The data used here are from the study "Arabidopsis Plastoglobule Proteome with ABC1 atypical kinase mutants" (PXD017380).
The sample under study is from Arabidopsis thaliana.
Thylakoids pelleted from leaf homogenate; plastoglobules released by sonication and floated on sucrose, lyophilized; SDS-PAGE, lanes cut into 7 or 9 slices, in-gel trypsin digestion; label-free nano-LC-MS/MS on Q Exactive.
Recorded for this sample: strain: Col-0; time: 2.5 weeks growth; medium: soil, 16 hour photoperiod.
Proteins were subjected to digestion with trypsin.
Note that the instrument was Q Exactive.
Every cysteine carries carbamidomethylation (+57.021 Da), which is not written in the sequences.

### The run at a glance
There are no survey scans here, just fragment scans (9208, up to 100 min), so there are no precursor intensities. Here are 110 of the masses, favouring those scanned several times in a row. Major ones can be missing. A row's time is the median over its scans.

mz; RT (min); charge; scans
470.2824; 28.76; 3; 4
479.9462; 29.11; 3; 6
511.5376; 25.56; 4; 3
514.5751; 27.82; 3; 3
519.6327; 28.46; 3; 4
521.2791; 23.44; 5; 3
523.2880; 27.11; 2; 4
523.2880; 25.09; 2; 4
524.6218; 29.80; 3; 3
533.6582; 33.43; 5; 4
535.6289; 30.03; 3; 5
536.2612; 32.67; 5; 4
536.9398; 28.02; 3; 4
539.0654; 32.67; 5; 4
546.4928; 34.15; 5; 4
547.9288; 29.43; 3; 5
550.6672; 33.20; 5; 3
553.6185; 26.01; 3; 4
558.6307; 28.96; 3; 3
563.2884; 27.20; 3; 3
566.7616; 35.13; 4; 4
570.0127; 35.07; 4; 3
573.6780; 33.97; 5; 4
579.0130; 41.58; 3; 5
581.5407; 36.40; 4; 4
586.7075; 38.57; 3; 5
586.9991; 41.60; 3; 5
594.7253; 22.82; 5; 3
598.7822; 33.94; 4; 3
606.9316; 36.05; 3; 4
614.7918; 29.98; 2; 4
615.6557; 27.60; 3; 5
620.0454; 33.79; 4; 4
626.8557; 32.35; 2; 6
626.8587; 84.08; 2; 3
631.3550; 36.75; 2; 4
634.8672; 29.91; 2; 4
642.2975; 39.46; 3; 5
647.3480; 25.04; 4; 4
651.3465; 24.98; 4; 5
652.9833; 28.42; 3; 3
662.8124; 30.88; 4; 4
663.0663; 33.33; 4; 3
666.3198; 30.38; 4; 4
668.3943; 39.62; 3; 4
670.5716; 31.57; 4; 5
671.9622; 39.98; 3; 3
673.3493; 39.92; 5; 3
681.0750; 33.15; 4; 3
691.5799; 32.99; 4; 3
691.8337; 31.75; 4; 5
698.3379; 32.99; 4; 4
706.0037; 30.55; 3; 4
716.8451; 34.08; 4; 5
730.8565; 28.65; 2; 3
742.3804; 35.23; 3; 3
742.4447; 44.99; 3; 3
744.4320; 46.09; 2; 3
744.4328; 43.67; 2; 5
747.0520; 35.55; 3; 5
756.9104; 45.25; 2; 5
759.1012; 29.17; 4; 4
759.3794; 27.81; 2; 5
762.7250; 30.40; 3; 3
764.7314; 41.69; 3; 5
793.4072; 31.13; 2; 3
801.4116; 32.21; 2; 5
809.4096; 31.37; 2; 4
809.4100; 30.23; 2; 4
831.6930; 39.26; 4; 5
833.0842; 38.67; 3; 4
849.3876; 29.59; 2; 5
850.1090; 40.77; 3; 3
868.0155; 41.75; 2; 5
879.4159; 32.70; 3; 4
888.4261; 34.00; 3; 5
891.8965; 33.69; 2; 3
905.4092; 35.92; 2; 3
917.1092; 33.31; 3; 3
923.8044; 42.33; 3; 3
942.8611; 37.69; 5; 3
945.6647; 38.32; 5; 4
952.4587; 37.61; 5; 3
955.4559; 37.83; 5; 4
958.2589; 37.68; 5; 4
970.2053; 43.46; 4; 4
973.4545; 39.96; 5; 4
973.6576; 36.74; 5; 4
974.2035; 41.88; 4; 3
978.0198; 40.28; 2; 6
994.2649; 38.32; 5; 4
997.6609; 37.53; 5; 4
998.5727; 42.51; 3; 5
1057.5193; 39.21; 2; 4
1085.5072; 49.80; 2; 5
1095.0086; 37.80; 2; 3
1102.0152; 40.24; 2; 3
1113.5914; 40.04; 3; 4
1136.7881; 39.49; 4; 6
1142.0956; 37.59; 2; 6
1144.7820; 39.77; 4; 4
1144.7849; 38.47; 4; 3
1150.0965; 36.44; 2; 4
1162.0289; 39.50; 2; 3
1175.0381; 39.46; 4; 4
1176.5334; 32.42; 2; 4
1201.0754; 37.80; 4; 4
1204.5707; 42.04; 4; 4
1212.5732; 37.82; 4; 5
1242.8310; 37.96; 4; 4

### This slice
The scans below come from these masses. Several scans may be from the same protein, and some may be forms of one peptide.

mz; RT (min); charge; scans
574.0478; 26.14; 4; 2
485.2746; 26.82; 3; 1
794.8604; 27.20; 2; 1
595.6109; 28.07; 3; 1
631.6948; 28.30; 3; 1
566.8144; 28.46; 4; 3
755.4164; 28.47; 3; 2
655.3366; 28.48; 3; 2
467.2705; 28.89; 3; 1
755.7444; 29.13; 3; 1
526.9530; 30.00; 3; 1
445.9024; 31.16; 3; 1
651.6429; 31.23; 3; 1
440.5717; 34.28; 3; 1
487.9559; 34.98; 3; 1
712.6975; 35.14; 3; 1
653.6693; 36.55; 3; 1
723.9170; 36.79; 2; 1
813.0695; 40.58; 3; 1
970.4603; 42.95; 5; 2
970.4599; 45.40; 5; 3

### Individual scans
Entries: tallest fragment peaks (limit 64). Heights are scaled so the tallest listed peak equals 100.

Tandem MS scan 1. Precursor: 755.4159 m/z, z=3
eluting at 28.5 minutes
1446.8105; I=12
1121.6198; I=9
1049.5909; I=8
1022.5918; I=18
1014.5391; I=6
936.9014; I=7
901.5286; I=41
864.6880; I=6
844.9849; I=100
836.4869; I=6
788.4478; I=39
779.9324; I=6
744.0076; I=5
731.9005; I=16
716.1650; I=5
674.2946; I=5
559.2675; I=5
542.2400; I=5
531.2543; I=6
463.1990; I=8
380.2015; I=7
Ions assigned: 1121.6198: y11, 731.9005: y14²⁺, 788.4478: y15²⁺, 844.9849: y16²⁺, 901.5286: y17²⁺, 1022.5918: y19²⁺, 463.1990: b4, 836.4869: y8-NH3, 779.9324: y15-NH3²⁺, 559.2675: b5-NH3
Interpretation: GYNQILLNARPNGVNPNGKPK (fairly confident, 90%)
From: Beta-amylase 5 (BAM5, P25853)

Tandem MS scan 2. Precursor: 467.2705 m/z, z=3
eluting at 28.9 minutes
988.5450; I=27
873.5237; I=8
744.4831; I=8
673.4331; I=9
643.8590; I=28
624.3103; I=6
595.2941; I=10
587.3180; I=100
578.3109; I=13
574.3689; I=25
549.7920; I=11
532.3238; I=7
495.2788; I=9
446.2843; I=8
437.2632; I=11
Ions assigned: 574.3689: y5, 673.4331: y6, 873.5237: y8, 437.2632: y8²⁺, 988.5450: y9, 587.3180: y11²⁺, 643.8590: y12²⁺, 578.3109: y11-H2O²⁺
Interpretation: IIGQDEAVKAISR (confident, 99%)
From: Chaperone protein ClpC1, chloroplastic (CLPC1, Q9FI56)

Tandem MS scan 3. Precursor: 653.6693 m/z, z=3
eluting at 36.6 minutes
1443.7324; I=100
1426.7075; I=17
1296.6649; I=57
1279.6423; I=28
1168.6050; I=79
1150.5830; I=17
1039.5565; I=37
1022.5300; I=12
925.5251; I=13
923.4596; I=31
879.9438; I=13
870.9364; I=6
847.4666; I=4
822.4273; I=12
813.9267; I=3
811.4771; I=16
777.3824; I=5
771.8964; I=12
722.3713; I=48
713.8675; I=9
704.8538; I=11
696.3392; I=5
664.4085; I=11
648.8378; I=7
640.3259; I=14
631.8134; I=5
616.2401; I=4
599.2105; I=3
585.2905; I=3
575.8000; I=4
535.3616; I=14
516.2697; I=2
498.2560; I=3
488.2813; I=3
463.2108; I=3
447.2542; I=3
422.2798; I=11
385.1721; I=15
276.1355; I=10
Ions assigned: 422.2798: y3, 535.3616: y4, 664.4085: y5, 811.4771: y6, 925.5251: y7, 1039.5565: y8, 1168.6050: y9, 1296.6649: y10, 648.8378: y10²⁺, 1443.7324: y11, 722.3713: y11²⁺, 771.8964: y12²⁺, 822.4273: y13²⁺, 879.9438: y14²⁺, 923.4596: y15²⁺, 516.2697: b5, 1022.5300: y8-NH3, 1150.5830: y9-H2O, 575.8000: y9-H2O²⁺, 1279.6423: y10-NH3, 640.3259: y10-NH3²⁺, 1426.7075: y11-NH3, 713.8675: y11-NH3²⁺, 813.9267: y13-NH3²⁺, 870.9364: y14-H2O²⁺, 498.2560: b5-H2O, 276.1355: int FQ
Interpretation: LSDTVFQENNFELFKK (confident, 99%)
From: Beta-amylase 5 (BAM5, P25853)

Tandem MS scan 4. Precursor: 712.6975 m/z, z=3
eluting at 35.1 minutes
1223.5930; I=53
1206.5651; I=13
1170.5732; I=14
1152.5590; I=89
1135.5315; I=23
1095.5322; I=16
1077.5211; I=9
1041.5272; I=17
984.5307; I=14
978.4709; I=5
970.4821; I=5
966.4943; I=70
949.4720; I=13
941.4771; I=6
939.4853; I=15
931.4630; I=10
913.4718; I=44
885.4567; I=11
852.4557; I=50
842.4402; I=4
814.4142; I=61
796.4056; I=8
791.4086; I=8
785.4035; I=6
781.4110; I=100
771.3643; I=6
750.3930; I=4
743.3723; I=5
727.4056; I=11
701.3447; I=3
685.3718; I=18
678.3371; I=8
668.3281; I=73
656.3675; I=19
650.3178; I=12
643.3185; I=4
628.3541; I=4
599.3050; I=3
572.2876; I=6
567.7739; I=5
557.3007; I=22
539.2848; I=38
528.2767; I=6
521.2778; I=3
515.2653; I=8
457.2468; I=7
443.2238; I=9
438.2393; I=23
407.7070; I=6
Ions assigned: 438.2393: y4, 539.2848: y5, 668.3281: y6, 781.4110: y7, 852.4557: y8, 966.4943: y9, 1095.5322: y10, 1152.5590: y11, 1223.5930: y12, 515.2653: b4, 572.2876: b5, 685.3718: b6, 814.4142: b7, 407.7070: b7²⁺, 913.4718: b8, 457.2468: b8²⁺, 984.5307: b9, 1041.5272: b10, 521.2778: b10²⁺, 1170.5732: b11, 678.3371: b13²⁺, 931.4630: b17²⁺, 650.3178: y6-H2O, 949.4720: y9-NH3, 1077.5211: y10-H2O, 1135.5315: y11-NH3, 567.7739: y11-H2O²⁺, 1206.5651: y12-NH3, 796.4056: b7-H2O
Interpretation: AWKEGIEVAGENALETYGAK (confident, 99%)
From: Beta-amylase 5 (BAM5, P25853)

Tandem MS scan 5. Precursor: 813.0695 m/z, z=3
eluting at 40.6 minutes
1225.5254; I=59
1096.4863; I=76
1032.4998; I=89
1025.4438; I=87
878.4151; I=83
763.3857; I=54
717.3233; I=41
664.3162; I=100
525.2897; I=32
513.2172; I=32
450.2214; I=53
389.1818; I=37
Ions assigned: 450.2214: y4, 664.3162: y6, 763.3857: y7, 878.4151: y8, 1025.4438: y9, 1096.4863: y10, 1225.5254: y11
Interpretation: AVFPSVIGAVDGVEAM(+15.99)DVDVDSTK (fairly confident, 90%)
From: Actin-related protein 4 (ARP4, Q84M92)

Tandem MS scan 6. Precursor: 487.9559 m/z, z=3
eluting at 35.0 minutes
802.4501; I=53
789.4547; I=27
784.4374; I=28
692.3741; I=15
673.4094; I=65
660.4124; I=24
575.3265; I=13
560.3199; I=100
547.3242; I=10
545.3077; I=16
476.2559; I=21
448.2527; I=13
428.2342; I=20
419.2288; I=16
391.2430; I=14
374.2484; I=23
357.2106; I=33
Ions assigned: 560.3199: y4, 673.4094: y5, 802.4501: y6, 660.4124: b6, 789.4547: b7, 784.4374: y6-H2O, 419.2288: int YVGV, 428.2342: int LWQ
Interpretation: LKYVGVELWQVK (fairly confident, 90%)
From: Calreticulin-1 (CRT1, O04151)

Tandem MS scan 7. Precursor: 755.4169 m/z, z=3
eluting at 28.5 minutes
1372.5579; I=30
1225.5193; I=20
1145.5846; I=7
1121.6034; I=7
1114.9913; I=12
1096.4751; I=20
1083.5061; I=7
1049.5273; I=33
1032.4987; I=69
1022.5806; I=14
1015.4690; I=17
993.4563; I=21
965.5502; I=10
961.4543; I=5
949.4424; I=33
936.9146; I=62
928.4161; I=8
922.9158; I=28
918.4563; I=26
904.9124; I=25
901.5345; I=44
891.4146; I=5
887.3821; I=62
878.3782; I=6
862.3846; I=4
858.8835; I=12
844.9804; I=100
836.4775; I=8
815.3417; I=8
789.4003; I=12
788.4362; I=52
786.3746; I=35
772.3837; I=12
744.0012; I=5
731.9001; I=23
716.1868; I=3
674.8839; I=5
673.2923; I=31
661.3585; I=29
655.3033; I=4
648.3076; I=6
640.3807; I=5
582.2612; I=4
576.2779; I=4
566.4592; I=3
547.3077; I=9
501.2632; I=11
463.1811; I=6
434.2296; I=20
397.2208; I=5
Same precursor as scan 1 and at about the same time. The peaks in common include scan 1's y11, y14²⁺, y15²⁺, y16²⁺, y17²⁺ and y19²⁺.
Ions assigned: 640.3807: y6, 1121.6034: y11, 674.8839: y13²⁺, 731.9001: y14²⁺, 788.4362: y15²⁺, 844.9804: y16²⁺, 901.5345: y17²⁺, 965.5502: y18²⁺, 1022.5806: y19²⁺, 576.2779: b5, 836.4775: y8-NH3, 397.2208: int PNGK
Interpretation: GYNQILLNARPNGVNPNGKPK (fairly confident, 90%)
From: Beta-amylase 5 (BAM5, P25853)
Looks chimeric with: TREGNDLYM(+15.99)EM(+15.99)KESGVINEQNLAESK (4+), giving 547.3077: y5, 673.2923: b6, 786.3746: b7, 918.4563: y8, 949.4424: b8, 1032.4987: y9, 1096.4751: b9, 1145.5846: y10, 1225.5193: b10, 1372.5579: b11

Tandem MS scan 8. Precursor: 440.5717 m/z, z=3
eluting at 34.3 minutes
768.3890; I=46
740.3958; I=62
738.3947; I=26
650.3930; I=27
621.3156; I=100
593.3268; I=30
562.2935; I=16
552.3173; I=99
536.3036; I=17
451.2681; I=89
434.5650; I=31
Ions assigned: 451.2681: y3, 552.3173: y4, 621.3156: b5, 768.3890: b6, 738.3947: y6-H2O, 593.3268: a5, 740.3958: a6, 434.5650: prec-H2O³⁺
Interpretation: LRMYGFTYLR (fairly confident, 90%)
From: Beta-amylase 5 (BAM5, P25853)

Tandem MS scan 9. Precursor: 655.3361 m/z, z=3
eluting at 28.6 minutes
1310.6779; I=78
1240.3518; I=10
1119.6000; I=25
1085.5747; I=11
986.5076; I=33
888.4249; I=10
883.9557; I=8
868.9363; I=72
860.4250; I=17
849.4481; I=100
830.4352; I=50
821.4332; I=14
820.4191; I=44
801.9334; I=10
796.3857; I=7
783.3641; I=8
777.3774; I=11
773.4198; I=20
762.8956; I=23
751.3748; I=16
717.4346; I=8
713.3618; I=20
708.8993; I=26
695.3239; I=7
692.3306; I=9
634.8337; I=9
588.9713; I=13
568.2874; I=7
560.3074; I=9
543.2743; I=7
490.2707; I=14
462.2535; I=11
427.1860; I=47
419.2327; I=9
Ions assigned: 419.2327: y4, 490.2707: y5, 849.4481: y8, 986.5076: y9, 1085.5747: y10, 1310.6779: y12, 713.3618: y13²⁺, 762.8956: y14²⁺, 820.4191: y15²⁺, 868.9363: y16²⁺, 751.3748: b7, 860.4250: y16-NH3²⁺, 427.1860: int PDVD
Interpretation: INPDVDPQVHPYVATGNK (confident, 99%)
From: Diaminopimelate decarboxylase 1, chloroplastic (LYSA1, Q949X7) (or a close relative)

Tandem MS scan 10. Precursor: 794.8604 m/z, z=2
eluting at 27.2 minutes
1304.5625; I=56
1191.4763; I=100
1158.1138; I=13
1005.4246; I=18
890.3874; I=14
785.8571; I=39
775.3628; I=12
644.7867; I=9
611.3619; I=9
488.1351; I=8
Ions assigned: 775.3628: y7, 890.3874: y8, 1005.4246: y9, 1191.4763: y11, 1304.5625: y12, 785.8571: prec-H2O²⁺
Interpretation: QGVLGEDDTGEESPR (fairly confident, 90%)
From: Glutamate NMDA receptor subunit epsilon-1, putative (DUF3598) (BFA1, F4J1U2)

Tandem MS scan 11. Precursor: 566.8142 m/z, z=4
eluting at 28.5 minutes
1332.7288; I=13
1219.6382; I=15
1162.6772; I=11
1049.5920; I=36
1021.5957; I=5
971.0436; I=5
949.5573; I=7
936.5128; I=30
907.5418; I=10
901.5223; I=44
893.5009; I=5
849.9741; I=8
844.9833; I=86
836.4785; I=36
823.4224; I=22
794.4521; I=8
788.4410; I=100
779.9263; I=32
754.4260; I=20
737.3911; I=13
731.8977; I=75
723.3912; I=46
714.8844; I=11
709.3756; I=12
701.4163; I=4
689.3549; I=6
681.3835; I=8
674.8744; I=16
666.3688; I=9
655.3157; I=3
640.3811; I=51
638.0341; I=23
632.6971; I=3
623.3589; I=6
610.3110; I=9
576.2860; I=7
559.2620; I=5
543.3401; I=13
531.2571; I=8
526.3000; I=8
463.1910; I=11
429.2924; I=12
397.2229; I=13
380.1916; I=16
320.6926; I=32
The same neutral mass as scan 7, in a different charge state and at about the same time. Shared peaks include scan 7's b5, y6, y13²⁺, y14²⁺, y15²⁺, y16²⁺ and y17²⁺.
Ions assigned: 640.3811: y6, 320.6926: y6²⁺, 754.4260: y7, 674.8744: y13²⁺, 731.8977: y14²⁺, 788.4410: y15²⁺, 844.9833: y16²⁺, 901.5223: y17²⁺, 463.1910: b4, 576.2860: b5, 689.3549: b6, 526.3000: y5-NH3, 623.3589: y6-NH3, 737.3911: y7-NH3, 666.3688: y13-NH3²⁺, 723.3912: y14-NH3²⁺, 779.9263: y15-NH3²⁺, 397.2229: int PNGK
Interpretation: GYNQILLNARPNGVNPNGKPK (fairly confident, 90%)
From: Beta-amylase 5 (BAM5, P25853)

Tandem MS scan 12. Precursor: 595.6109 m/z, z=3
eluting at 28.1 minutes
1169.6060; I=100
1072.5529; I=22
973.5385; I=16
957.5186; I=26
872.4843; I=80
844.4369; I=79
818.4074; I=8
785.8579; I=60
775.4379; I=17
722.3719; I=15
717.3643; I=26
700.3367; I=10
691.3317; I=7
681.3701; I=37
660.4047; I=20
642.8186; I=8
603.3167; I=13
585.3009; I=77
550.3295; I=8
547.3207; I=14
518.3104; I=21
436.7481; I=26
Ions assigned: 518.3104: y4, 681.3701: y5, 844.4369: y6, 957.5186: y7, 1072.5529: y8, 1169.6060: y9, 585.3009: y9²⁺, 642.8186: y10²⁺, 785.8579: y13²⁺, 691.3317: y11-NH3²⁺
Interpretation: DVGDNDPDIYYTNRK (confident, 99%)
From: Beta-amylase 5 (BAM5, P25853)

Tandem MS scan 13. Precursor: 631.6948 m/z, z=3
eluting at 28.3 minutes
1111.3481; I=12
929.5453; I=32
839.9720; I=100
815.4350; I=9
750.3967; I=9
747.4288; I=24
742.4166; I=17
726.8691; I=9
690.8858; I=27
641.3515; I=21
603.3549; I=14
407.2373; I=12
Ions assigned: 603.3549: y5, 929.5453: y8, 641.3515: y12²⁺, 690.8858: y13²⁺, 747.4288: y14²⁺, 839.9720: y16²⁺
Interpretation: TLGQLVSGHAPTKPVYPK (fairly confident, 90%)
From: Protein ECERIFERUM 2 (CER2, Q39048)

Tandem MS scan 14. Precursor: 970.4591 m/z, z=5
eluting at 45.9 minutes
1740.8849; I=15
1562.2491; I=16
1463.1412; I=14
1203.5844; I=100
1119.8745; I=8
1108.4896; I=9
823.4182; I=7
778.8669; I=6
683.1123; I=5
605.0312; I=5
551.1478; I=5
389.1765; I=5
Ions assigned: 1203.5844: y10
Interpretation: FFYSFTCRDNLY(+79.97)LVMEYLNGGDLYSLLRNLGCLEEDIVR (doubtful, 10%) or FFY(+79.97)SFTCRDNLYLVMEYLNGGDLYSLLRNLGCLEEDIVR (doubtful, 10%) or FFYSFTCRDNLYLVMEYLNGGDLY(+79.97)SLLRNLGCLEEDIVR (doubtful, 10%) or FFYSFTCRDNLYLVMEY(+79.97)LNGGDLYSLLRNLGCLEEDIVR (doubtful, 10%) or something else (tentative, 60%)
From: Probable serine/threonine protein kinase IREH1 (IREH1, F4J6F6), if the peptide is right

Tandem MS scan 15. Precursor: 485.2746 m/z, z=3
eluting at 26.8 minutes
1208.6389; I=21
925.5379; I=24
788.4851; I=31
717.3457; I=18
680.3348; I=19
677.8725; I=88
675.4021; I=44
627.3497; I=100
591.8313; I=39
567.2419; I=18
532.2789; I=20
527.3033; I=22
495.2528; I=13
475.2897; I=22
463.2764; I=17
Ions assigned: 475.2897: y4, 675.4021: y6, 788.4851: y7, 925.5379: y8, 463.2764: y8²⁺, 527.3033: y10²⁺, 591.8313: y11²⁺, 627.3497: y12²⁺, 677.8725: y13²⁺
Interpretation: VTAEGAHITVSQLK (confident, 99%)
From: NPL4-like protein 2 (At2g47970, O82264)

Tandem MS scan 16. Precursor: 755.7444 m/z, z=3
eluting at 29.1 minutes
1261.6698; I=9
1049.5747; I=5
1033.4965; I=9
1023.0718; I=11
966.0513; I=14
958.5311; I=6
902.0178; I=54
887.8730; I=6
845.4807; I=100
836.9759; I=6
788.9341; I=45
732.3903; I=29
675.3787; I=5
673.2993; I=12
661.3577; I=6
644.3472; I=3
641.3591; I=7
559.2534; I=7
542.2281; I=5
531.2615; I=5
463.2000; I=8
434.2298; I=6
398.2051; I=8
Compared with scan 7, this peptide measures about 0.98 Da heavier. Shifted by that mass, divided by the ion's charge: scan 7's y6 to 641.3591, y13²⁺ to 675.3787, y14²⁺ to 732.3903, y15²⁺ to 788.9341, y16²⁺ to 845.4807.
Ions assigned: 641.3591: y6, 675.3787: y13²⁺, 732.3903: y14²⁺, 788.9341: y15²⁺, 845.4807: y16²⁺, 902.0178: y17²⁺, 966.0513: y18²⁺, 1023.0718: y19²⁺, 463.2000: b4, 1261.6698: y12-NH3, 836.9759: y16-NH3²⁺, 559.2534: b5-NH3, 398.2051: int PN(+0.98)GK
Interpretation: GYNQILLNARPNGVNPN(+0.98)GKPK (leaning, 65%) or GYNQILLNARPN(+0.98)GVNPNGKPK (doubtful, 15%) or something else (doubtful, 20%)
From: Beta-amylase 5 (BAM5, P25853), if the peptide is right

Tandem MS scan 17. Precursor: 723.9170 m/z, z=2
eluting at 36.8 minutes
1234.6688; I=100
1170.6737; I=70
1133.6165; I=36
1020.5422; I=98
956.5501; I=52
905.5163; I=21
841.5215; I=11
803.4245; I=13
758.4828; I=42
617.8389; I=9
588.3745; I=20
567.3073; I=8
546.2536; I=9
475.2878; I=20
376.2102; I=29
Ions assigned: 475.2878: y5, 588.3745: y6, 758.4828: y8, 905.5163: y9, 1020.5422: y10, 1133.6165: y11, 567.3073: y11²⁺, 1234.6688: y12, 617.8389: y12²⁺, 1170.6737: y12-CH4SO
Interpretation: VITLDM(+15.99)GLLVAGTK (confident, 99%)
From: Chaperone protein ClpC1, chloroplastic (CLPC1, Q9FI56) (or a close relative)

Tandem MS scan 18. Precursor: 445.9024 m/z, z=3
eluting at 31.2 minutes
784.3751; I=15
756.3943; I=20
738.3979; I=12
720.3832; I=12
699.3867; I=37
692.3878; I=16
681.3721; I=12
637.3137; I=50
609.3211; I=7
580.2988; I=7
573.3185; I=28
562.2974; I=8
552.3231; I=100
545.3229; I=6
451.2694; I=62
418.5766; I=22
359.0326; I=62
Relative to scan 8, this peptide measures about 15.99 Da heavier. The peaks in common include that scan's y3 and y4. Moved by the same mass: scan 8's b5 to 637.3137, b6 to 784.3751.
Ions assigned: 451.2694: y3, 552.3231: y4, 699.3867: y5, 756.3943: y6, 580.2988: b4, 637.3137: b5, 784.3751: b6, 681.3721: y5-H2O, 738.3979: y6-H2O, 573.3185: b5-CH4SO, 720.3832: b6-CH4SO, 609.3211: a5
Interpretation: LRM(+15.99)YGFTYLR (fairly confident, 90%)
From: Beta-amylase 5 (BAM5, P25853)

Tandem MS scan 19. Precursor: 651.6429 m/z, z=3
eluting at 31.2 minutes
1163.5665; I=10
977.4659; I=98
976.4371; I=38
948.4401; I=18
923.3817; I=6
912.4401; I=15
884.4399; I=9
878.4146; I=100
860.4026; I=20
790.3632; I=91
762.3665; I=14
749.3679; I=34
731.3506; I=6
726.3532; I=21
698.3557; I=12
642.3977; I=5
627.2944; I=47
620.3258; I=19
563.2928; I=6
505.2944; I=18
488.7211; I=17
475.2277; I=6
Ions assigned: 505.2944: y5, 620.3258: y6, 749.3679: y7, 878.4146: y8, 977.4659: y9, 1163.5665: y10, 627.2944: b5, 790.3632: b6, 976.4371: b7, 488.7211: b7²⁺, 731.3506: y7-H2O, 860.4026: y8-H2O, 563.2928: b5-CH4SO, 726.3532: b6-CH4SO, 912.4401: b7-CH4SO, 762.3665: a6, 948.4401: a7
Interpretation: M(+15.99)RPPEYWVEEDGSITK (fairly confident, 90%)
From: Diaminopimelate decarboxylase 1, chloroplastic (LYSA1, Q949X7) (or a close relative)

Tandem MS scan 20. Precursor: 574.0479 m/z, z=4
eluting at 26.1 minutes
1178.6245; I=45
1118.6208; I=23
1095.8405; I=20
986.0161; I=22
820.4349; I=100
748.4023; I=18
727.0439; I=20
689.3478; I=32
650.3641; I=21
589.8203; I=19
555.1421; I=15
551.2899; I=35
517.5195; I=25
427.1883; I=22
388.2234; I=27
Ions assigned: 748.4023: y7, 1178.6245: y11, 589.8203: y11²⁺, 820.4349: y15²⁺, 689.3478: y19³⁺, 427.1883: int PDVD
Interpretation: INPDVDPQVHPYVATGNKNSK (tentative, 60%) or something else (tentative, 40%)
From: Diaminopimelate decarboxylase 1, chloroplastic (LYSA1, Q949X7) (or a close relative), if the peptide is right

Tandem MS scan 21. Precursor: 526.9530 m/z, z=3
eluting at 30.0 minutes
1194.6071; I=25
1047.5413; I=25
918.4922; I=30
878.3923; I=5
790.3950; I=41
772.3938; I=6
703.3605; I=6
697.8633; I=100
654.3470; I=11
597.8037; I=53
Ions assigned: 703.3605: y6, 790.3950: y7, 918.4922: y8, 1047.5413: y9, 1194.6071: y10, 597.8037: y10²⁺, 654.3470: y11²⁺, 697.8633: y12²⁺, 772.3938: y7-H2O
Interpretation: AISLFEKSEQEAVK (confident, 99%)
From: Carbohydrate-binding-like fold (At5g01260, Q9LFB0)

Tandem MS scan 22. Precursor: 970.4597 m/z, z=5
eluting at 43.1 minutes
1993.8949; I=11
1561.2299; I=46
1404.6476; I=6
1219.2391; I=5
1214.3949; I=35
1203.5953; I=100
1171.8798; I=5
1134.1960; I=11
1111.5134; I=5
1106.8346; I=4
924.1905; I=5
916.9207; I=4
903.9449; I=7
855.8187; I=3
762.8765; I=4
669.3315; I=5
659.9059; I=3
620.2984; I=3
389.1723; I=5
Ions assigned: 1203.5953: y10, 1561.2299: y26²⁺
Interpretation: FFYSFTCRDNLYLVMEYLNGGDLY(+79.97)SLLRNLGCLEEDIVR (doubtful, 20%) or FFYSFTCRDNLYLVMEY(+79.97)LNGGDLYSLLRNLGCLEEDIVR (doubtful, 20%) or FFY(+79.97)SFTCRDNLYLVMEYLNGGDLYSLLRNLGCLEEDIVR (doubtful, 5%) or FFYSFTCRDNLY(+79.97)LVMEYLNGGDLYSLLRNLGCLEEDIVR (doubtful, 5%) or something else (tentative, 50%)
From: Probable serine/threonine protein kinase IREH1 (IREH1, F4J6F6), if the peptide is right

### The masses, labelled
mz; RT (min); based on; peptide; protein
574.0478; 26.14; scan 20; INPDVDPQVHPYVATGNKNSK (uncertain); LYSA1 (or a close relative), if the peptide is right
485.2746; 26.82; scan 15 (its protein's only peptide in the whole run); VTAEGAHITVSQLK; At2g47970 (rests on one peptide)
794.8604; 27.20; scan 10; QGVLGEDDTGEESPR; BFA1
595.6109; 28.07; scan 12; DVGDNDPDIYYTNRK; BAM5
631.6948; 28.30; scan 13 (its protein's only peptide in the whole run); TLGQLVSGHAPTKPVYPK; CER2 (rests on one peptide)
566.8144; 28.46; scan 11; GYNQILLNARPNGVNPNGKPK; BAM5
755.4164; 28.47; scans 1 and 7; GYNQILLNARPNGVNPNGKPK; BAM5
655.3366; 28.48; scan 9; INPDVDPQVHPYVATGNK; LYSA1 (or a close relative)
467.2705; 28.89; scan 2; IIGQDEAVKAISR; CLPC1
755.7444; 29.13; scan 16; GYNQILLNARPNGVNPN(+0.98)GKPK (uncertain); BAM5, if the peptide is right
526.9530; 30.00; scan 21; AISLFEKSEQEAVK; Carbohydrate-binding-like fold (Q9LFB0)
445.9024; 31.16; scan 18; LRM(+15.99)YGFTYLR; BAM5
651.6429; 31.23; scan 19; M(+15.99)RPPEYWVEEDGSITK; LYSA1 (or a close relative)
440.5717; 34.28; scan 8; LRMYGFTYLR; BAM5
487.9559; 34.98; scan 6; LKYVGVELWQVK; CRT1
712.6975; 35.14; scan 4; AWKEGIEVAGENALETYGAK; BAM5
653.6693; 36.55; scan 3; LSDTVFQENNFELFKK; BAM5
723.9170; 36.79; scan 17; VITLDM(+15.99)GLLVAGTK; CLPC1 (or a close relative)
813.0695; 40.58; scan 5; AVFPSVIGAVDGVEAM(+15.99)DVDVDSTK; ARP4
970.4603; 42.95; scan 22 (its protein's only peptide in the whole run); FFYSFTCRDNLYLVMEYLNGGDLY(+79.97)SLLRNLGCLEEDIVR (only a guess); IREH1, if the peptide is right (rests on one peptide)
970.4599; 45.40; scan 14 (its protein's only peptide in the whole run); FFYSFTCRDNLY(+79.97)LVMEYLNGGDLYSLLRNLGCLEEDIVR (only a guess); IREH1, if the peptide is right (rests on one peptide)

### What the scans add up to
- Scans 1, 3, 4, 7, 8, 11, 12 and 18: 5 peptides of Beta-amylase 5 (BAM5, P25853). These scans cover residues 116-130 and 373-439 of its 498 residues. Scan 16 may belong here too.
- Scans 2 and 17: 2 peptides of Chaperone protein ClpC1, chloroplastic (CLPC1, Q9FI56). These scans cover residues 333-346 and 610-622 of its 929 residues. 1 of the peptides could also come from a close relative.
- Scans 9 and 19: 2 peptides of Diaminopimelate decarboxylase 1, chloroplastic (LYSA1, Q949X7). These scans cover residues 214-231 and 452-467 of its 484 residues. Each could also come from a close relative. Scan 20 may belong here too.